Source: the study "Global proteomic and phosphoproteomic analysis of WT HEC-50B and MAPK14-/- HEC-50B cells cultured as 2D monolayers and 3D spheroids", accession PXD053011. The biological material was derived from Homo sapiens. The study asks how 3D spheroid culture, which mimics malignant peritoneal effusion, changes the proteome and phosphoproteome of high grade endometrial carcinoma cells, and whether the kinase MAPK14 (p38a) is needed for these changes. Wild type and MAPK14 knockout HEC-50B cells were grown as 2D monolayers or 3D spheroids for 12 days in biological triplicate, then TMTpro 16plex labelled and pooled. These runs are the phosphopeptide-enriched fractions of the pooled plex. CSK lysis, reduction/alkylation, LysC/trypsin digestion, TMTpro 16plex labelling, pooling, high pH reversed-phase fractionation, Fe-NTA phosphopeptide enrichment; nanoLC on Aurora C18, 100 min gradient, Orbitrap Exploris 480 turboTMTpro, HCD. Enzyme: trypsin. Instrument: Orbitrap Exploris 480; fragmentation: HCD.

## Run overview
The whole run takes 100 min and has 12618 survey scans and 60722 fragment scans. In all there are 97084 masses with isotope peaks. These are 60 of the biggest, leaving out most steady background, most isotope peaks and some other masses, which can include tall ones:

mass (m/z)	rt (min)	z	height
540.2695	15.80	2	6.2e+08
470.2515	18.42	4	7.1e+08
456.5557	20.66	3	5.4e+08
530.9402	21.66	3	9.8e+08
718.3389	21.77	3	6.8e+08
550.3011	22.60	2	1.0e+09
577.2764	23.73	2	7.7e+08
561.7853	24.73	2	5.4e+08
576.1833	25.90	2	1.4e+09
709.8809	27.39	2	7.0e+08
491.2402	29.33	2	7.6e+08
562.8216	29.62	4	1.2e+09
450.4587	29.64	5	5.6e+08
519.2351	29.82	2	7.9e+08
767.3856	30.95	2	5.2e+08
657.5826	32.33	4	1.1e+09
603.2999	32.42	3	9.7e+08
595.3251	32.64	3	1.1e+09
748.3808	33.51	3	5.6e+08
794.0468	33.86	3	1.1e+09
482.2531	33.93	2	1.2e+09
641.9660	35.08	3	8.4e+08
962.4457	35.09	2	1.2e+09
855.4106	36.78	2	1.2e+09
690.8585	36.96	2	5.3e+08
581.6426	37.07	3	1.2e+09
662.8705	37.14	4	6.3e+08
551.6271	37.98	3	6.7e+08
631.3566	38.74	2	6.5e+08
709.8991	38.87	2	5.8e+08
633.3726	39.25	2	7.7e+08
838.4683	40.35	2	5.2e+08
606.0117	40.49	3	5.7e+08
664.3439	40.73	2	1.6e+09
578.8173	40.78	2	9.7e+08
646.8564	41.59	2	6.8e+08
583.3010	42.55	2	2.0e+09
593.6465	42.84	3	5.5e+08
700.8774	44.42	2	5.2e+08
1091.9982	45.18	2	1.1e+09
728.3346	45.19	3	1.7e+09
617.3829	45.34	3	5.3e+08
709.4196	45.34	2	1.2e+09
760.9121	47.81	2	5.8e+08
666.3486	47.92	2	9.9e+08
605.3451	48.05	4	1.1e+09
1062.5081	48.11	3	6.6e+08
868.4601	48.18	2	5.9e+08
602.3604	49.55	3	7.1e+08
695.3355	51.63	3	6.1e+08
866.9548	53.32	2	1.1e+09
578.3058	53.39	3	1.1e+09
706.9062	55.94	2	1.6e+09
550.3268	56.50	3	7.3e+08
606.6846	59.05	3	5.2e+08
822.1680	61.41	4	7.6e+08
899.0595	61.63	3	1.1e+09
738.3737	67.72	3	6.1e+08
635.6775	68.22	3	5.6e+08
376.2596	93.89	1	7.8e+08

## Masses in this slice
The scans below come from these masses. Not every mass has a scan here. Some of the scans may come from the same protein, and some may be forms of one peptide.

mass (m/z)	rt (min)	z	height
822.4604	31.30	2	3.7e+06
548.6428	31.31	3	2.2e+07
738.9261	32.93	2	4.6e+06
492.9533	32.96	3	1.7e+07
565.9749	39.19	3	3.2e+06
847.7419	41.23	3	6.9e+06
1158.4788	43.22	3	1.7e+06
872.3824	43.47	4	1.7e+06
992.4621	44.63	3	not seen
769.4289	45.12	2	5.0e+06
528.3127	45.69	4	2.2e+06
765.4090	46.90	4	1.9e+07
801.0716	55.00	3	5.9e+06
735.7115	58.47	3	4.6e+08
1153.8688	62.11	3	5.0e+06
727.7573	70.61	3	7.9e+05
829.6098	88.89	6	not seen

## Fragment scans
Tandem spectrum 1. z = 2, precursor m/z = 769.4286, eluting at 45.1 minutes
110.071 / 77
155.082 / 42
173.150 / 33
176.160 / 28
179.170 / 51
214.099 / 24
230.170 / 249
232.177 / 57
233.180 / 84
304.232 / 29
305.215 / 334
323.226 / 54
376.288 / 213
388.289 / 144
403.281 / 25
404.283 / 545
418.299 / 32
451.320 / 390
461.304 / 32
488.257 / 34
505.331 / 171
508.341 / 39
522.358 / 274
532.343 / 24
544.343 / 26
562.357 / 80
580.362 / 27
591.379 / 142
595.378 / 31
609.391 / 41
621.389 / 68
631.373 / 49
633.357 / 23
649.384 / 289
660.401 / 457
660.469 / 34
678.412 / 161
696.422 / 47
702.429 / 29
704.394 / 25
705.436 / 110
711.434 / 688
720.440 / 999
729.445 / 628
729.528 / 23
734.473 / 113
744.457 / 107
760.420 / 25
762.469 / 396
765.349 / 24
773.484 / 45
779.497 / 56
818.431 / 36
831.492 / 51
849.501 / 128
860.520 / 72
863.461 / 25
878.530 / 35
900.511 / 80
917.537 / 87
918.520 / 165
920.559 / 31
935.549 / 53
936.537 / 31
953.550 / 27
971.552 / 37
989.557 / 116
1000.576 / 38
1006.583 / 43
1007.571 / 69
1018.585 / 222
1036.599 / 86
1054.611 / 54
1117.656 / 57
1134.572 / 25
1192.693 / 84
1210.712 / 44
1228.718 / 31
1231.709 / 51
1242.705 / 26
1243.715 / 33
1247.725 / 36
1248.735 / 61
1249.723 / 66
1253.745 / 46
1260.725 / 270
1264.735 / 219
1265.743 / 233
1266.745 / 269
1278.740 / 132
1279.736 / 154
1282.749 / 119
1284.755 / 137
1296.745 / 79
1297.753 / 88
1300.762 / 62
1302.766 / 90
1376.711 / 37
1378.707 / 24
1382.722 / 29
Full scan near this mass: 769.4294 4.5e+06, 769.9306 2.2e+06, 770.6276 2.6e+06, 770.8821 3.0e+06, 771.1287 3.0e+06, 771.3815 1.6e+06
Likeliest peptide: (tmtpro)-VTGSLSS(ph)AK(tmtpro)
Estimated confidence: very likely
Competing matches: (tmtpro)-VTGSLS(ph)SAK(tmtpro) [long shot]
Peak annotations, taking the likeliest candidate:
| m/z | ion |
|---|---|
| 305.215 | tag ion |
| 376.288 | a(1) |
| 404.283 | b(1) |
| 451.320 | y(1) |
| 505.331 | b(2) |
| 522.358 | y(2) |
| 544.343 | b(3)-H2O |
| 562.357 | b(3) |
| 591.379 | y(3)-H3PO4 |
| 621.389 | a(4) |
| 631.373 | b(4)-H2O |
| 649.384 | b(4) |
| 678.412 | y(4)-H3PO4 |
| 720.440 | p-H3PO4^2+ |
| 734.473 | a(5) |
| 744.457 | b(5)-H2O |
| 760.420 | p-H2O^2+ |
| 762.469 | b(5) |
| 831.492 | b(6)-H2O |
| 849.501 | b(6) |
| 878.530 | y(6)-H3PO4 |
| 918.520 | b(7)-H3PO4 |
| 935.549 | y(7)-H3PO4 |
| 989.557 | b(8)-H3PO4 |
| 1036.599 | y(8)-H3PO4 |
| 1134.572 | y(8) |

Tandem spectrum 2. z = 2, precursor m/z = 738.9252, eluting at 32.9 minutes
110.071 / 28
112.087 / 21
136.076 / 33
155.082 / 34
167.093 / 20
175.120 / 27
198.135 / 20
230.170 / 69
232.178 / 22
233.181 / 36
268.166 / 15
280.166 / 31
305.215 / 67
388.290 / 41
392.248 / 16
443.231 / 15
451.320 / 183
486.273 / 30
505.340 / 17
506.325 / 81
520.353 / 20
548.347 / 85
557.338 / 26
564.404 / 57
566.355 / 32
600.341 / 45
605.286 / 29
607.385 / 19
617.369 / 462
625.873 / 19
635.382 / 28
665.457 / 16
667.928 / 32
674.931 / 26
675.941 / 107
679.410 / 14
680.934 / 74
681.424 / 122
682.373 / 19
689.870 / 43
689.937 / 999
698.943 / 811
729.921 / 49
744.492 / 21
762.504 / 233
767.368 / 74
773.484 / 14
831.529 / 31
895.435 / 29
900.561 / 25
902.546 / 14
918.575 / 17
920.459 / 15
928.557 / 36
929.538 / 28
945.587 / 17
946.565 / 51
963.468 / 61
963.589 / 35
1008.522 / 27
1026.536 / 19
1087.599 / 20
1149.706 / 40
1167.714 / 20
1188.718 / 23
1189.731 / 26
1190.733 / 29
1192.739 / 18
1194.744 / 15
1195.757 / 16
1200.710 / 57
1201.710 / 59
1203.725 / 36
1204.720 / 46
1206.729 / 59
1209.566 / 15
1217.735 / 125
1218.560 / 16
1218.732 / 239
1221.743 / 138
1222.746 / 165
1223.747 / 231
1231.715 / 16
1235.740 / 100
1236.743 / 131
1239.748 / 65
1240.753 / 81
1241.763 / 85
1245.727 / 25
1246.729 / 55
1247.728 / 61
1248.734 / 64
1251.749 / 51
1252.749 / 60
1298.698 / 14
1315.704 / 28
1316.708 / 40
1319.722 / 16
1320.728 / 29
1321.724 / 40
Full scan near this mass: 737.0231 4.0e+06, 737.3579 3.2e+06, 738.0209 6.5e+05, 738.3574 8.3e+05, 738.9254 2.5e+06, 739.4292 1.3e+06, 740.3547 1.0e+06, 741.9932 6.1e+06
Likeliest peptide: (tmtpro)-SRS(ph)PTIK(tmtpro)
Estimated confidence: near certain
Peak annotations:
| m/z | ion |
|---|---|
| 112.087 | imm R-NH3 |
| 305.215 | tag ion |
| 392.248 | b(1) |
| 451.320 | y(1) |
| 520.353 | a(2) |
| 548.347 | b(2) |
| 564.404 | y(2) |
| 617.369 | b(3)-H3PO4 |
| 665.457 | y(3) |
| 689.937 | p-H3PO4^2+ |
| 729.921 | p-H2O^2+ |
| 744.492 | y(4)-H2O |
| 762.504 | y(4) |
| 831.529 | y(5)-H3PO4 |
| 895.435 | b(5)-H2O |
| 928.557 | b(6)-H3PO4 |
| 1008.522 | b(6)-H2O |
| 1026.536 | b(6) |

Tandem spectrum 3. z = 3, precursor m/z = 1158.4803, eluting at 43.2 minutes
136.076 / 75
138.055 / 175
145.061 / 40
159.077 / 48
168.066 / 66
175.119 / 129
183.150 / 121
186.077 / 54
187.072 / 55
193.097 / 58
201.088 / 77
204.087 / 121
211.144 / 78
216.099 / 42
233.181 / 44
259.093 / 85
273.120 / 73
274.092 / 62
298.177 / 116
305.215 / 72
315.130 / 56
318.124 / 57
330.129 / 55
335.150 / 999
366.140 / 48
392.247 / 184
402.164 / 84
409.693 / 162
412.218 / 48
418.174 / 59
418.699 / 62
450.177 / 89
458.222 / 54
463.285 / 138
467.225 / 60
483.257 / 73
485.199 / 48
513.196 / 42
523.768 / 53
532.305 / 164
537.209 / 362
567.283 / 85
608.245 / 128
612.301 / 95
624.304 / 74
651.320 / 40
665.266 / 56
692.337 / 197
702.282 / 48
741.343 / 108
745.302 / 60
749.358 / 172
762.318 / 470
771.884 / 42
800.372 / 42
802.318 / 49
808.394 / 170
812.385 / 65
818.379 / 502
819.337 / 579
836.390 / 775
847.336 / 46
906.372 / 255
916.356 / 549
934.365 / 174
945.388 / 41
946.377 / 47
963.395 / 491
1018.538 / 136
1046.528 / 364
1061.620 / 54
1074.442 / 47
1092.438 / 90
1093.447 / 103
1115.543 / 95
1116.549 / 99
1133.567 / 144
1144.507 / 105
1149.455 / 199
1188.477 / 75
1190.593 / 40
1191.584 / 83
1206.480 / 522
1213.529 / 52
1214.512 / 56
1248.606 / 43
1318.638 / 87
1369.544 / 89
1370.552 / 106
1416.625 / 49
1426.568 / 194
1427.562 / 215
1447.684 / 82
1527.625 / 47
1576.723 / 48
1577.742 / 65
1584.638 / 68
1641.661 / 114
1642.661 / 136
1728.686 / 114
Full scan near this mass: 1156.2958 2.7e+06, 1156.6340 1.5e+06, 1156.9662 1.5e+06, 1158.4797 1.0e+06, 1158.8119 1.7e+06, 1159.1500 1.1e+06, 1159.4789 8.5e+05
Likeliest peptide: (tmtpro)-SAS(ph)C(cam)GSPLSGGAEEASGGTGYGGEGSGPGASDC(cam)R
Estimated confidence: near certain
Peak annotations:
| m/z | ion |
|---|---|
| 136.076 | imm Y |
| 145.061 | GS internal |
| 159.077 | AS internal |
| 175.119 | y(1) |
| 183.150 | PL-CO internal |
| 187.072 | GE internal |
| 201.088 | AE internal |
| 211.144 | PL internal |
| 216.099 | ASG internal |
| 259.093 | EE internal |
| 273.120 | SGGA internal |
| 298.177 | SPL internal |
| 305.215 | tag ion |
| 315.130 | GGAE internal |
| 318.124 | y(2)-NH3 |
| 330.129 | AEE internal |
| 335.150 | y(2) |
| 392.247 | b(1) |
| 412.218 | PLSGG internal |
| 450.177 | y(3) |
| 463.285 | b(2) |
| 483.257 | PLSGGA internal |
| 532.305 | b(3)-H3PO4 |
| 537.209 | y(4) |
| 608.245 | y(5) |
| 665.266 | y(6) |
| 692.337 | b(4)-H3PO4 |
| 745.302 | y(7)-NH3 |
| 749.358 | b(5)-H3PO4 |
| 762.318 | y(7) |
| 802.318 | y(8)-NH3 |
| 819.337 | y(8) |
| 836.390 | b(6)-H3PO4 |
| 847.336 | b(5) |
| 906.372 | y(9) |
| 916.356 | b(6)-H2O |
| 934.365 | b(6) |
| 945.388 | y(10)-H2O |
| 946.377 | y(10)-NH3 |
| 963.395 | y(10) |
| 1046.528 | b(8)-H3PO4 |
| 1092.438 | y(11) |
| 1093.447 | y(24)^2+ |
| 1133.567 | b(9)-H3PO4 |
| 1144.507 | b(8) |
| 1149.455 | y(12) |
| 1188.477 | y(13)-H2O |
| 1190.593 | b(10)-H3PO4 |
| 1206.480 | y(13) |
| 1213.529 | b(9)-H2O |
| 1318.638 | b(12)-H3PO4 |
| 1369.544 | y(14) |
| 1370.552 | y(14) 13C |
| 1416.625 | b(12) |
| 1426.568 | y(15) |
| 1427.562 | y(15) 13C |
| 1447.684 | b(13)-H3PO4 |
| 1527.625 | y(16) |
| 1576.723 | b(14)-H3PO4 |
| 1584.638 | y(17) |
| 1641.661 | y(18) |
| 1642.661 | y(18) 13C |
| 1728.686 | y(19) |

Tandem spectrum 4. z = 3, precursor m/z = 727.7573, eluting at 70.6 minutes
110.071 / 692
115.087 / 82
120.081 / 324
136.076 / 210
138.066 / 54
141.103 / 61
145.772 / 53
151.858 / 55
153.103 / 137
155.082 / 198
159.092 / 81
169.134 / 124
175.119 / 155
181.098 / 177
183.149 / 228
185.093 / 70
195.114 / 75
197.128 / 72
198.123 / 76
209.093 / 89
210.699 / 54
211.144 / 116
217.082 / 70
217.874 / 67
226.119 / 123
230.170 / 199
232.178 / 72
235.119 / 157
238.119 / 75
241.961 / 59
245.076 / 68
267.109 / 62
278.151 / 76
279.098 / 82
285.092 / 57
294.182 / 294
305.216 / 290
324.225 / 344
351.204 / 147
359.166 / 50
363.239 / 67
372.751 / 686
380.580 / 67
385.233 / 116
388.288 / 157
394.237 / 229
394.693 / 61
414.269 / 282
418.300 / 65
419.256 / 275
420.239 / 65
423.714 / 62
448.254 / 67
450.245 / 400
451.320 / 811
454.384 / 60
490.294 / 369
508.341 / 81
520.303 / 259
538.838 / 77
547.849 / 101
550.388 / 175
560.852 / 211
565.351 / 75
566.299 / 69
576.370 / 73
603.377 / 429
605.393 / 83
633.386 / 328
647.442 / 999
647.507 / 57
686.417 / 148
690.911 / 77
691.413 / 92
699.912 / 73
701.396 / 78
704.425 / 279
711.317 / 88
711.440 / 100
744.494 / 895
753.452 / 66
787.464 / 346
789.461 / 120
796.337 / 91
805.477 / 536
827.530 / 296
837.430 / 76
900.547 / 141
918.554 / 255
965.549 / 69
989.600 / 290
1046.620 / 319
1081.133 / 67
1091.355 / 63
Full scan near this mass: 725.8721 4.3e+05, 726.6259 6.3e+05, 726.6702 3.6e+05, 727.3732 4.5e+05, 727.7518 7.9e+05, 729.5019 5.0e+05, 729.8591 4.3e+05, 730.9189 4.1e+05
Likeliest peptide: (tmtpro)-NALTTLAGPLT(ph)PPVK(tmtpro)
Estimated confidence: near certain
Peak annotations:
| m/z | ion |
|---|---|
| 155.082 | GP internal |
| 169.134 | PV-CO internal |
| 183.149 | PL-CO internal |
| 195.114 | PP internal |
| 197.128 | PV internal |
| 211.144 | PL internal |
| 226.119 | AGP internal |
| 294.182 | PPV internal |
| 305.216 | tag ion |
| 324.225 | y(3)^2+ |
| 372.751 | y(4)^2+ |
| 414.269 | y(5)-H3PO4^2+ |
| 419.256 | b(1) |
| 451.320 | y(1) |
| 490.294 | b(2) |
| 547.849 | y(8)-H3PO4^2+ |
| 550.388 | y(2) |
| 603.377 | b(3) |
| 647.442 | y(3) |
| 686.417 | b(4)-H2O |
| 704.425 | b(4) |
| 744.494 | y(4) |
| 787.464 | b(5)-H2O |
| 805.477 | b(5) |
| 827.530 | y(5)-H3PO4 |
| 900.547 | b(6)-H2O |
| 918.554 | b(6) |
| 989.600 | b(7) |
| 1046.620 | b(8) |

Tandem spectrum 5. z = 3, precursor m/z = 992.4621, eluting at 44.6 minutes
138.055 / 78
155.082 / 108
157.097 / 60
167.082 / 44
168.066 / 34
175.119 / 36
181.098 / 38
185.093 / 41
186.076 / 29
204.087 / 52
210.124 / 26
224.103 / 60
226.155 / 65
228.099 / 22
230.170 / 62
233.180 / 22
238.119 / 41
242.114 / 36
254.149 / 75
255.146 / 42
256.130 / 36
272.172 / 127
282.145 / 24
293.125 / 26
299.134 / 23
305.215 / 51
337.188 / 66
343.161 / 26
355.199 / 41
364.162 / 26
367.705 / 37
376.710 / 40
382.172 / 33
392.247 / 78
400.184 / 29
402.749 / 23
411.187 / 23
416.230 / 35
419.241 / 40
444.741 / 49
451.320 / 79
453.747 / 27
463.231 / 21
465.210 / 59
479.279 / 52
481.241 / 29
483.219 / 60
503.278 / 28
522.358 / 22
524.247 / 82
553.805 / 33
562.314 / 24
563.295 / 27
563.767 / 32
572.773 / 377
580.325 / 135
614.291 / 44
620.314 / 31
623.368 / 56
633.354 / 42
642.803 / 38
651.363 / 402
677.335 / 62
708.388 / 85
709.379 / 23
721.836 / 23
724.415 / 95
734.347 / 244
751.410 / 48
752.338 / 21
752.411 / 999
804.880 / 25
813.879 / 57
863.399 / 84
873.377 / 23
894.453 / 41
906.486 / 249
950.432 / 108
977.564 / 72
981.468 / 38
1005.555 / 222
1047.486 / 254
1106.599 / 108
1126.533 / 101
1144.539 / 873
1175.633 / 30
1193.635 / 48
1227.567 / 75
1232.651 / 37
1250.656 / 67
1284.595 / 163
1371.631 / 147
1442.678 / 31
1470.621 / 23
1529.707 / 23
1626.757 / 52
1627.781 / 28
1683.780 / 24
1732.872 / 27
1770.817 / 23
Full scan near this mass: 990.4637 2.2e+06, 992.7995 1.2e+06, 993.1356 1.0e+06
Likeliest peptide: (tmtpro)-SSTATPGVTSGPSASGT(ph)PPSEGGGGSFPR isolated at M+1
Estimated confidence: near certain
Peak annotations:
| m/z | ion |
|---|---|
| 155.082 | PG internal |
| 157.097 | GV internal |
| 167.082 | PS-H2O internal |
| 175.119 | y(1) |
| 185.093 | PS internal |
| 210.124 | y(3)^2+ |
| 224.103 | SGP-H2O internal |
| 238.119 | TPG-H2O internal |
| 242.114 | SGP internal |
| 254.149 | PGV internal |
| 255.146 | y(2)-NH3 |
| 256.130 | TPG internal |
| 272.172 | y(2) |
| 282.145 | PPS internal |
| 305.215 | tag ion |
| 343.161 | TSGP internal |
| 355.199 | TPGV internal |
| 392.247 | b(1) |
| 400.184 | PSASG internal |
| 411.187 | PPSE internal |
| 419.241 | y(3) |
| 479.279 | b(2) |
| 524.247 | y(11)^2+ |
| 562.314 | b(3)-H2O |
| 563.295 | y(5) |
| 563.767 | y(12)-H2O^2+ |
| 572.773 | y(12)^2+ |
| 580.325 | b(3) |
| 614.291 | y(13)-H3PO4^2+ |
| 620.314 | y(6) |
| 623.368 | a(4) |
| 633.354 | b(4)-H2O |
| 642.803 | y(14)-H3PO4^2+ |
| 651.363 | b(4) |
| 677.335 | y(7) |
| 721.836 | y(16)-H3PO4^2+ |
| 724.415 | a(5) |
| 752.411 | b(5) |
| 813.879 | y(18)-H3PO4^2+ |
| 863.399 | y(9) |
| 906.486 | b(7) |
| 950.432 | y(10) |
| 977.564 | a(8) |
| 1005.555 | b(8) |
| 1047.486 | y(11) |
| 1106.599 | b(9) |
| 1126.533 | y(12)-H2O |
| 1144.539 | y(12) |
| 1175.633 | b(10)-H2O |
| 1193.635 | b(10) |
| 1227.567 | y(13)-H3PO4 |
| 1232.651 | b(11)-H2O |
| 1250.656 | b(11) |
| 1284.595 | y(14)-H3PO4 |
| 1371.631 | y(15)-H3PO4 |
| 1442.678 | y(16)-H3PO4 |
| 1529.707 | y(17)-H3PO4 |
| 1626.757 | y(18)-H3PO4 |
| 1683.780 | y(19)-H3PO4 |
| 1732.872 | b(17)-H3PO4 |
| 1770.817 | y(20)-H3PO4 |

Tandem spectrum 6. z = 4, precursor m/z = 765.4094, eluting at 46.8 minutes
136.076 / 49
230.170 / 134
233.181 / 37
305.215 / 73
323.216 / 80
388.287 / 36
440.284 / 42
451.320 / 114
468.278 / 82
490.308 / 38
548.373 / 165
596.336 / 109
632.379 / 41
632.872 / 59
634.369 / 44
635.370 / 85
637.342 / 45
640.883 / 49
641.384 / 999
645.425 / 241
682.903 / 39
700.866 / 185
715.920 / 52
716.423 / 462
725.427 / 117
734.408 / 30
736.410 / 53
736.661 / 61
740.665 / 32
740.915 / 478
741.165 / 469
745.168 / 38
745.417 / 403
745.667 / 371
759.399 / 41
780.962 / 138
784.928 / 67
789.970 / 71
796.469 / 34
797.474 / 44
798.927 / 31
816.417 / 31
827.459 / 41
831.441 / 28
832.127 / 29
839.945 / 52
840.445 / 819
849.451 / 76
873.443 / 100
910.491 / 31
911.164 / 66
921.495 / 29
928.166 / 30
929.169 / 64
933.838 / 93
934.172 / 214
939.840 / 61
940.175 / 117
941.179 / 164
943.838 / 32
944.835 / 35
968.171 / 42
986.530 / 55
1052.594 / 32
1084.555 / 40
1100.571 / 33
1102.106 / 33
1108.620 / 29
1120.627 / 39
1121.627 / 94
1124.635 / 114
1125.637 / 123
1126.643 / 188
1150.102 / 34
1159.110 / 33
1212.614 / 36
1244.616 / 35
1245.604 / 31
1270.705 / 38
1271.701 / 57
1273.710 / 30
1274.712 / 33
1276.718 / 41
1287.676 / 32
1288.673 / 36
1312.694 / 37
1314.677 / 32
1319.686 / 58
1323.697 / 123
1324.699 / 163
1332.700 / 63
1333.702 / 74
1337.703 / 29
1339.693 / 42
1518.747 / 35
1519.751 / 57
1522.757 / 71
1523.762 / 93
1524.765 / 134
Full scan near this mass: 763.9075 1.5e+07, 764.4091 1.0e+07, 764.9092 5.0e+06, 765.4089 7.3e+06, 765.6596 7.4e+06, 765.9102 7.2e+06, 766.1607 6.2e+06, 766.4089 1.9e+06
Likeliest peptide: (tmtpro)-YQYGGLNSGRPVT(ph)PPRTANPPK(tmtpro)
Estimated confidence: very likely
Peak annotations:
| m/z | ion |
|---|---|
| 136.076 | imm Y |
| 305.215 | tag ion |
| 323.216 | y(3)^2+ |
| 440.284 | a(1) |
| 451.320 | y(1) |
| 468.278 | b(1) |
| 548.373 | y(2) |
| 596.336 | b(2) |
| 632.379 | y(9)-H2O^2+ |
| 632.872 | y(9)-NH3^2+ |
| 637.342 | PPRTAN internal |
| 641.384 | y(9)^2+ |
| 645.425 | y(3) |
| 682.903 | y(10)-H3PO4^2+ |
| 700.866 | b(10)^2+ |
| 740.915 | p-H3PO4^4+ |
| 741.165 | p-H3PO4^4+ 13C |
| 759.399 | b(3) |
| 780.962 | y(12)-H3PO4^2+ |
| 798.927 | b(12)^2+ |
| 816.417 | b(4) |
| 840.445 | b(13)-H3PO4^2+ |
| 873.443 | b(5) |
| 986.530 | b(6) |
| 1100.571 | b(7) |
| 1244.616 | b(9) |

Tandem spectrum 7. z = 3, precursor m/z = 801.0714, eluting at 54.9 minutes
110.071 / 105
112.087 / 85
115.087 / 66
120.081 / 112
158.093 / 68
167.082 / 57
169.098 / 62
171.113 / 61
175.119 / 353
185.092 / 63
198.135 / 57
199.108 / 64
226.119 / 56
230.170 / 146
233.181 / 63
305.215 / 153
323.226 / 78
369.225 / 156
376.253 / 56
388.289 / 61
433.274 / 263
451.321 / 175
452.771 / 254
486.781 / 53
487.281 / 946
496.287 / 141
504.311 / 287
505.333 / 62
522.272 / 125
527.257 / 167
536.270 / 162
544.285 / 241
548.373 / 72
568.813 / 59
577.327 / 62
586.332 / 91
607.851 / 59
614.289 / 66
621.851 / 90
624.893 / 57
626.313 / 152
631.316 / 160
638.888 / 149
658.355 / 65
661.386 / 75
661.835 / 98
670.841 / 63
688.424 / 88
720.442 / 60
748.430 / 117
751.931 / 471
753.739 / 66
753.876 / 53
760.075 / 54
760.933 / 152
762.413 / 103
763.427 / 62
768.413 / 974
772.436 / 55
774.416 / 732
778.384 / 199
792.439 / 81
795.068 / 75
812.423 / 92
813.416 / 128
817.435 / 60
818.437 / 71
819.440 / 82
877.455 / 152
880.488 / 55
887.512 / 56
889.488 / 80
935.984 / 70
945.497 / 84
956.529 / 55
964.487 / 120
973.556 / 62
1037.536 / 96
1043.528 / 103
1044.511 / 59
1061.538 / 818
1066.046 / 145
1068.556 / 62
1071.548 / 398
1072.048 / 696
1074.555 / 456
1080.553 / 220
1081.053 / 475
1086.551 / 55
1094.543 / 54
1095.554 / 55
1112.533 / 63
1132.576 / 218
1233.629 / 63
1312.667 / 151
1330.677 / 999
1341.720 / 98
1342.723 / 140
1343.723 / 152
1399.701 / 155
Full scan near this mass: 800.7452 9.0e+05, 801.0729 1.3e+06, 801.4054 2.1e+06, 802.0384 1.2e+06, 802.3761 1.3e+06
Likeliest peptide: (tmtpro)-QAPFRS(ph)PTAPSVFSPTGNR
Estimated confidence: near certain
Peak annotations:
| m/z | ion |
|---|---|
| 112.087 | imm R-NH3 |
| 120.081 | imm F |
| 158.093 | y(1)-NH3 |
| 167.082 | PS-H2O internal |
| 169.098 | AP internal |
| 171.113 | PT-CO internal |
| 175.119 | y(1) |
| 185.092 | PS internal |
| 199.108 | PT internal |
| 305.215 | tag ion |
| 433.274 | b(1) |
| 452.771 | b(5)^2+ |
| 487.281 | b(2)-NH3 |
| 504.311 | b(2) |
| 522.272 | y(10)-H2O^2+ |
| 527.257 | y(5)-NH3 |
| 536.270 | b(6)^2+ |
| 544.285 | y(5) |
| 586.332 | b(8)-H3PO4^2+ |
| 614.289 | y(6)-NH3 |
| 621.851 | b(9)-H3PO4^2+ |
| 626.313 | b(8)-H2O^2+ |
| 631.316 | y(6) |
| 661.835 | b(9)-H2O^2+ |
| 670.841 | b(9)^2+ |
| 720.442 | a(4) |
| 748.430 | b(4) |
| 753.876 | b(11)-H2O^2+ |
| 763.427 | b(12)-H3PO4^2+ |
| 768.413 | p-H3PO4^3+ |
| 778.384 | y(7) |
| 795.068 | p-H2O^3+ |
| 812.423 | b(12)^2+ |
| 877.455 | y(8) |
| 887.512 | b(5)-NH3 |
| 935.984 | y(18)-H3PO4^2+ |
| 964.487 | y(9) |
| 973.556 | b(6)-H3PO4 |
| 1043.528 | y(10)-H2O |
| 1044.511 | y(10)-NH3 |
| 1061.538 | y(10) |
| 1132.576 | y(11) |
| 1233.629 | y(12) |
| 1312.667 | y(13)-H2O |
| 1330.677 | y(13) |
| 1399.701 | y(14)-H3PO4 |

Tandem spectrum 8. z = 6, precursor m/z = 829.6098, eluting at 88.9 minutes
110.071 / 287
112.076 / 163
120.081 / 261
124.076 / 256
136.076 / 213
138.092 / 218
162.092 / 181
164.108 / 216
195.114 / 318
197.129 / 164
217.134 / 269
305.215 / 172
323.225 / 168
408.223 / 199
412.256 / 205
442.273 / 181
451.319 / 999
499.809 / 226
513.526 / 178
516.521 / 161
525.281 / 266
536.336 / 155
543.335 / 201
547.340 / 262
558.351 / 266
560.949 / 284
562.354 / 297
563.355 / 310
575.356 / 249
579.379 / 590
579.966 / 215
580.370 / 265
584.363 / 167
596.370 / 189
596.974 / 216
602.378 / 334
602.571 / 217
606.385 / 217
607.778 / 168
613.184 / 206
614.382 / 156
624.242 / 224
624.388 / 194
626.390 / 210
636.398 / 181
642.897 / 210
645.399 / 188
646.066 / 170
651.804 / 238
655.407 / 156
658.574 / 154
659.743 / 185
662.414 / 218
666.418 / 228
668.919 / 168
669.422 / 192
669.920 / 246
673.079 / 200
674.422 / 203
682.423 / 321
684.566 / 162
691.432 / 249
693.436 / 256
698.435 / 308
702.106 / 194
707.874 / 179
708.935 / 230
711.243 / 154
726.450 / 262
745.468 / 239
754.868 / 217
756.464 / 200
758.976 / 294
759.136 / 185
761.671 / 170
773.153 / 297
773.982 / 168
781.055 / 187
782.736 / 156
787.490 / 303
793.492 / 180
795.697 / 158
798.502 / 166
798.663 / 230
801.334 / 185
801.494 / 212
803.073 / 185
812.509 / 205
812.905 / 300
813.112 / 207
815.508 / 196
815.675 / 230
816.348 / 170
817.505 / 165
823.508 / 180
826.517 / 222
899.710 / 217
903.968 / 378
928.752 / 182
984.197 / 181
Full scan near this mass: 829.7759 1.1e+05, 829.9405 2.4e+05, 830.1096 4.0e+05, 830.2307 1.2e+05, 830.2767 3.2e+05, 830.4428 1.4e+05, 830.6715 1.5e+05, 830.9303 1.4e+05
Likeliest peptide: not identified

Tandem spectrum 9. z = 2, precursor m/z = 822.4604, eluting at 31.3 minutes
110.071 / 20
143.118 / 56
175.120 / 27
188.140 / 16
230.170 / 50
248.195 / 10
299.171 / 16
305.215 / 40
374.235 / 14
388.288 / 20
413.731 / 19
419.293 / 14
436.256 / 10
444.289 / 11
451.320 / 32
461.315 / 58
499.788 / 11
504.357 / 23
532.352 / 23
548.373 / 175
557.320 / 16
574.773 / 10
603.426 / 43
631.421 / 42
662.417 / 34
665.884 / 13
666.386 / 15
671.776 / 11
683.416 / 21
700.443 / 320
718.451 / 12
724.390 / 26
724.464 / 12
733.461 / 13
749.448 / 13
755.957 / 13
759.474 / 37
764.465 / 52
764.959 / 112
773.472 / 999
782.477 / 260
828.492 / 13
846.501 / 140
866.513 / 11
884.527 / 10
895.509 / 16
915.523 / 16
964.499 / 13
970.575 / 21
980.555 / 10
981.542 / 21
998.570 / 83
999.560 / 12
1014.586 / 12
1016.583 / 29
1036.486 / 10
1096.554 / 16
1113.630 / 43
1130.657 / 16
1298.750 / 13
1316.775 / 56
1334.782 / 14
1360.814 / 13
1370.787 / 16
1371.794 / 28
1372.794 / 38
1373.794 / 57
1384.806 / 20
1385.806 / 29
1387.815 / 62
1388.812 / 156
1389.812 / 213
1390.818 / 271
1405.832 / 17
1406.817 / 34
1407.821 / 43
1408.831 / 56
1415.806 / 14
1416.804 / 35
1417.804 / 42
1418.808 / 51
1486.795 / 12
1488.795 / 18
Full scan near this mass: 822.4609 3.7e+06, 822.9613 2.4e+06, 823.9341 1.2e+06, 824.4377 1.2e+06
Likeliest peptide: (tmtpro)-RAVS(ph)PSNPK(tmtpro)
Estimated confidence: near certain
Peak annotations:
| m/z | ion |
|---|---|
| 305.215 | tag ion |
| 451.320 | y(1) |
| 461.315 | b(1) |
| 499.788 | b(7)-H3PO4^2+ |
| 504.357 | a(2) |
| 532.352 | b(2) |
| 548.373 | y(2) |
| 603.426 | a(3) |
| 631.421 | b(3) |
| 662.417 | y(3) |
| 700.443 | b(4)-H3PO4 |
| 749.448 | y(4) |
| 773.472 | p-H3PO4^2+ |
| 828.492 | y(5)-H2O |
| 846.501 | y(5) |
| 884.527 | b(6)-H3PO4 |
| 915.523 | y(6)-H3PO4 |
| 964.499 | b(6)-H2O |
| 998.570 | b(7)-H3PO4 |
| 1014.586 | y(7)-H3PO4 |
| 1096.554 | b(7) |

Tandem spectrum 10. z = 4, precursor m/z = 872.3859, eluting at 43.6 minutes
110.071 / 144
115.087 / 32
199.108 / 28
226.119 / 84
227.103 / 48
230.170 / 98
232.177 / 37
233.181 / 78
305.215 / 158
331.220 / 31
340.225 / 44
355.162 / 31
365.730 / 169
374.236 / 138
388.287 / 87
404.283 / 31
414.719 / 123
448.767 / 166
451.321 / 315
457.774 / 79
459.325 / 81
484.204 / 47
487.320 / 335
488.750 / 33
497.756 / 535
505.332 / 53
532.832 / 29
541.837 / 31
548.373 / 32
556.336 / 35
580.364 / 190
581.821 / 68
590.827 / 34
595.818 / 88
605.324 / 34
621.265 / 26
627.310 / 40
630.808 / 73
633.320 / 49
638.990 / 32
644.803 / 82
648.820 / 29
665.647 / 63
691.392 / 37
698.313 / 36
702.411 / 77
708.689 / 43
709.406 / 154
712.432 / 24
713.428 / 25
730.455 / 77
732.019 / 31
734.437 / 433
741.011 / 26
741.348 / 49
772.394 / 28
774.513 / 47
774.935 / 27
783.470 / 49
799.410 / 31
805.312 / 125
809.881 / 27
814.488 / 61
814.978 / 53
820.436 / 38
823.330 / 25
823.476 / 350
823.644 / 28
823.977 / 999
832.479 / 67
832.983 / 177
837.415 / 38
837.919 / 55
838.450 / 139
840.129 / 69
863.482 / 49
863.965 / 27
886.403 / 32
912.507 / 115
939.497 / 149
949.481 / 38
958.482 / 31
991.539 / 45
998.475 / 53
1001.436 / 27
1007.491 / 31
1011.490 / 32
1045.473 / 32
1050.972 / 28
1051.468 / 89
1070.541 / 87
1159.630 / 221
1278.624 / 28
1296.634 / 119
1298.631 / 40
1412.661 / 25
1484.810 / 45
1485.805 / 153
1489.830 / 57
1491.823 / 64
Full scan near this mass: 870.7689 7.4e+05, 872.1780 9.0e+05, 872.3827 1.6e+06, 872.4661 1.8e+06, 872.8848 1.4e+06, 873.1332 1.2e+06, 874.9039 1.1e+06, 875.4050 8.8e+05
Likeliest peptide: (tmtpro)-VTRS(ph)PS(ph)PVPQEEHS(ph)DPEMTEEEK(tmtpro)
Estimated confidence: near certain
Peak annotations:
| m/z | ion |
|---|---|
| 110.071 | imm H |
| 305.215 | tag ion |
| 331.220 | b(3)^2+ |
| 355.162 | PQE internal |
| 365.730 | b(4)-H3PO4^2+ |
| 404.283 | b(1) |
| 414.719 | b(4)^2+ |
| 451.321 | y(1) |
| 484.204 | PQEE internal |
| 487.320 | b(2)-H2O |
| 497.756 | b(6)-H3PO4^2+ |
| 505.332 | b(2) |
| 580.364 | y(2) |
| 595.818 | b(8)-H3PO4^2+ |
| 621.265 | PQEEH internal |
| 644.803 | b(8)^2+ |
| 648.820 | y(8)^2+ |
| 691.392 | y(3)-H2O |
| 709.406 | y(3) |
| 730.455 | b(4)-H3PO4 |
| 820.436 | y(4)-H2O |
| 837.415 | b(12)-H3PO4^2+ |
| 837.919 | b(12)-H3PO4^2+ 13C |
| 838.450 | y(4) |
| 886.403 | b(12)^2+ |
| 939.497 | y(5) |
| 1050.972 | y(15)-H3PO4^2+ |
| 1070.541 | y(6) |
| 1278.624 | y(8)-H2O |
| 1296.634 | y(8) |

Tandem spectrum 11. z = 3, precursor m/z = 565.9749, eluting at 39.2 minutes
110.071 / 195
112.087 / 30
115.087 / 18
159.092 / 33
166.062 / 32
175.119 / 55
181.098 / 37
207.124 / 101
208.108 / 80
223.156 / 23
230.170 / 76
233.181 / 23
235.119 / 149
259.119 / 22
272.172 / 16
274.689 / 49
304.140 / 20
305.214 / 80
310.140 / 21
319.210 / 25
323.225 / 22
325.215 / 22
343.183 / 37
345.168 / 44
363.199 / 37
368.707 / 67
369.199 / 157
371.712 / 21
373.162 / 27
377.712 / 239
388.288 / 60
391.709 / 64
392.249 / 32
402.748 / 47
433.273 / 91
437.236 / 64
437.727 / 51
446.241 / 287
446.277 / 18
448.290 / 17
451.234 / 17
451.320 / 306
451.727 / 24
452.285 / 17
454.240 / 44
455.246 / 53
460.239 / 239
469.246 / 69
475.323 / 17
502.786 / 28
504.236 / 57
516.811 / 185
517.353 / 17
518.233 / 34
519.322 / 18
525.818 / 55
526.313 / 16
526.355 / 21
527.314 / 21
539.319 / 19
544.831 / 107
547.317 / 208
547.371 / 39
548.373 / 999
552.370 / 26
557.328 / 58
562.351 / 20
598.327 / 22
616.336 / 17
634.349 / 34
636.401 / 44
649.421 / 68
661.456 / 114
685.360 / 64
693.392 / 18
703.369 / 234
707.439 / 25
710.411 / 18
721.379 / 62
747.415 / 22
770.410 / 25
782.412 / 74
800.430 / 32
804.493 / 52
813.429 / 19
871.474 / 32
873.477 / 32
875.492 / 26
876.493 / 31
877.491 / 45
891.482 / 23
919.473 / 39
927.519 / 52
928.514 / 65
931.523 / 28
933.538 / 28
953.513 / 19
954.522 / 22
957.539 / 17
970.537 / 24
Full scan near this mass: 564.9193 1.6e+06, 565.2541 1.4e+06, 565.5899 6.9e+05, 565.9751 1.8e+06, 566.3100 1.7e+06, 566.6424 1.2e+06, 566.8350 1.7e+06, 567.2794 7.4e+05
Likeliest peptide: (tmtpro)-QNSS(ph)PHLPK(tmtpro)
Estimated confidence: near certain
Peak annotations:
| m/z | ion |
|---|---|
| 110.071 | imm H |
| 274.689 | y(2)^2+ |
| 305.214 | tag ion |
| 433.273 | b(1) |
| 448.290 | y(5)^2+ |
| 451.320 | y(1) |
| 469.246 | b(6)-H3PO4^2+ |
| 518.233 | b(6)^2+ |
| 519.322 | a(2) |
| 526.313 | y(7)-H3PO4^2+ |
| 547.317 | b(2) |
| 548.373 | y(2) |
| 616.336 | b(3)-H2O |
| 634.349 | b(3) |
| 661.456 | y(3) |
| 703.369 | b(4)-H3PO4 |
| 800.430 | b(5)-H3PO4 |

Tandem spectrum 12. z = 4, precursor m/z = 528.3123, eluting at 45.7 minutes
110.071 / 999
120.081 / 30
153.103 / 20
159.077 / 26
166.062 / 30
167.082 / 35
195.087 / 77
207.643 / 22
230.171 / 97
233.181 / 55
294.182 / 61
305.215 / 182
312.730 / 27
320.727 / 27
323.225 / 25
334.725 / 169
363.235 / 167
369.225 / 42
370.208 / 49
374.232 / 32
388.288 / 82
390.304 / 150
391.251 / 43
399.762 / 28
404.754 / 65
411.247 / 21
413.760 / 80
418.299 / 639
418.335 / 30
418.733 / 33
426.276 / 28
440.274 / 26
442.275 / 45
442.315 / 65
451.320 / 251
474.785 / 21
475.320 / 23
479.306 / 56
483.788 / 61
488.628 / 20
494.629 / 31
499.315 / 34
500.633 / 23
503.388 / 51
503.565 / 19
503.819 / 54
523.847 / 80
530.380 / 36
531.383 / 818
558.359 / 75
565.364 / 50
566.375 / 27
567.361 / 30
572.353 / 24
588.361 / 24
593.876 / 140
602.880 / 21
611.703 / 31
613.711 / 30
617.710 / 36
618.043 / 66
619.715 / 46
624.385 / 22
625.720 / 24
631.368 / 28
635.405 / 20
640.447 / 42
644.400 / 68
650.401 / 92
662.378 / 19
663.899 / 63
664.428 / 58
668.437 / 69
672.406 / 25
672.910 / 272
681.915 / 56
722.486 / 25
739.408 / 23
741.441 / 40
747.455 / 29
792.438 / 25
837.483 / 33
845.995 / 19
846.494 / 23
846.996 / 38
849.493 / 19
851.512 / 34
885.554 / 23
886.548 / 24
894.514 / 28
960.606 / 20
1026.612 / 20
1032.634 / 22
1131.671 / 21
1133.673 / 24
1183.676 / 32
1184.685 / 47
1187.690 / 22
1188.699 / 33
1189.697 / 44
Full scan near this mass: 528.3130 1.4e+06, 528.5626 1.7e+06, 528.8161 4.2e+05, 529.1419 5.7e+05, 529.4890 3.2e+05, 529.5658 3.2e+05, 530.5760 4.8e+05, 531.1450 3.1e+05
Likeliest peptide: (tmtpro)-IIHGT(ph)ASYK(tmtpro)K(tmtpro)
Estimated confidence: likely
Competing matches: (tmtpro)-IIHGTAS(ph)YK(tmtpro)K(tmtpro) [long shot]
Peak annotations, taking the likeliest candidate:
| m/z | ion |
|---|---|
| 110.071 | imm H |
| 159.077 | AS internal |
| 195.087 | HG internal |
| 305.215 | tag ion |
| 334.725 | b(3)^2+ |
| 363.235 | b(4)^2+ |
| 390.304 | a(1) |
| 404.754 | b(5)-H3PO4^2+ |
| 418.299 | b(1) |
| 440.274 | b(6)-H3PO4^2+ |
| 442.315 | y(2)^2+ |
| 451.320 | y(1) |
| 483.788 | b(7)-H3PO4^2+ |
| 503.388 | a(2) |
| 503.819 | p-H3PO4^4+ |
| 523.847 | y(3)^2+ |
| 531.383 | b(2) |
| 558.359 | y(4)-H2O^2+ |
| 567.361 | y(4)^2+ |
| 593.876 | y(5)-H2O^2+ |
| 602.880 | y(5)^2+ |
| 640.447 | a(3) |
| 644.400 | y(6)-H3PO4^2+ |
| 668.437 | b(3) |
| 672.910 | y(7)-H3PO4^2+ |
| 741.441 | y(8)-H3PO4^2+ |

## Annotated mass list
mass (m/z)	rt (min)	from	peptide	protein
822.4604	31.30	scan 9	(tmtpro)-RAVS(ph)PSNPK(tmtpro)	MAP7
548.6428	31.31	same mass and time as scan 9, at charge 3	(tmtpro)-RAVS(ph)PSNPK(tmtpro)	MAP7
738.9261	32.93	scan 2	(tmtpro)-SRS(ph)PTIK(tmtpro)	PNISR
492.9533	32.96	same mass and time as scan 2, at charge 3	(tmtpro)-SRS(ph)PTIK(tmtpro)	PNISR
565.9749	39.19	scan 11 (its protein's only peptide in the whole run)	(tmtpro)-QNSS(ph)PHLPK(tmtpro)	SOS2 (rests on one peptide)
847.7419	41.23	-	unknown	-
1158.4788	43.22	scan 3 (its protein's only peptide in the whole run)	(tmtpro)-SAS(ph)C(cam)GSPLSGGAEEASGGTGYGGEGSGPGASDC(cam)R	RGL2 (rests on one peptide)
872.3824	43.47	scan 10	(tmtpro)-VTRS(ph)PS(ph)PVPQEEHS(ph)DPEMTEEEK(tmtpro)	PNISR
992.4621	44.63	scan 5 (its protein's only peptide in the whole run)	(tmtpro)-SSTATPGVTSGPSASGT(ph)PPSEGGGGSFPR isolated at M+1	RGL2 (rests on one peptide)
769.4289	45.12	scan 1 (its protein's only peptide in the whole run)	(tmtpro)-VTGSLSS(ph)AK(tmtpro) (site uncertain)	FEN1 (rests on one peptide)
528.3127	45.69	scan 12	(tmtpro)-IIHGT(ph)ASYK(tmtpro)K(tmtpro) (site uncertain)	MAP7
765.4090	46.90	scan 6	(tmtpro)-YQYGGLNSGRPVT(ph)PPRTANPPK(tmtpro)	PPP1CB
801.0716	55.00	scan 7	(tmtpro)-QAPFRS(ph)PTAPSVFSPTGNR	NELFA
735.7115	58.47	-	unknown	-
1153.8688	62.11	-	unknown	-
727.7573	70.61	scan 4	(tmtpro)-NALTTLAGPLT(ph)PPVK(tmtpro)	NELFA
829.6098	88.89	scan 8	unknown	-

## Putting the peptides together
- Scans 2 and 10: 2 peptides of Arginine/serine-rich protein PNISR (PNISR, Q8TF01). These scans cover residues 308-330 and 561-567 of its 805 residues.
- Scans 3 and 5: 2 peptides of Ral guanine nucleotide dissociation stimulator-like 2 (RGL2, O15211). These scans cover residues 617-650 and 736-764 of its 777 residues.
- Scans 4 and 7: 2 peptides of Negative elongation factor A (NELFA, Q9H3P2). These scans cover residues 147-161 and 220-238 of its 528 residues.
- Scans 9 and 12: 2 peptides of Ensconsin (MAP7, Q14244). These scans cover residues 287-296 and 312-320 of its 749 residues.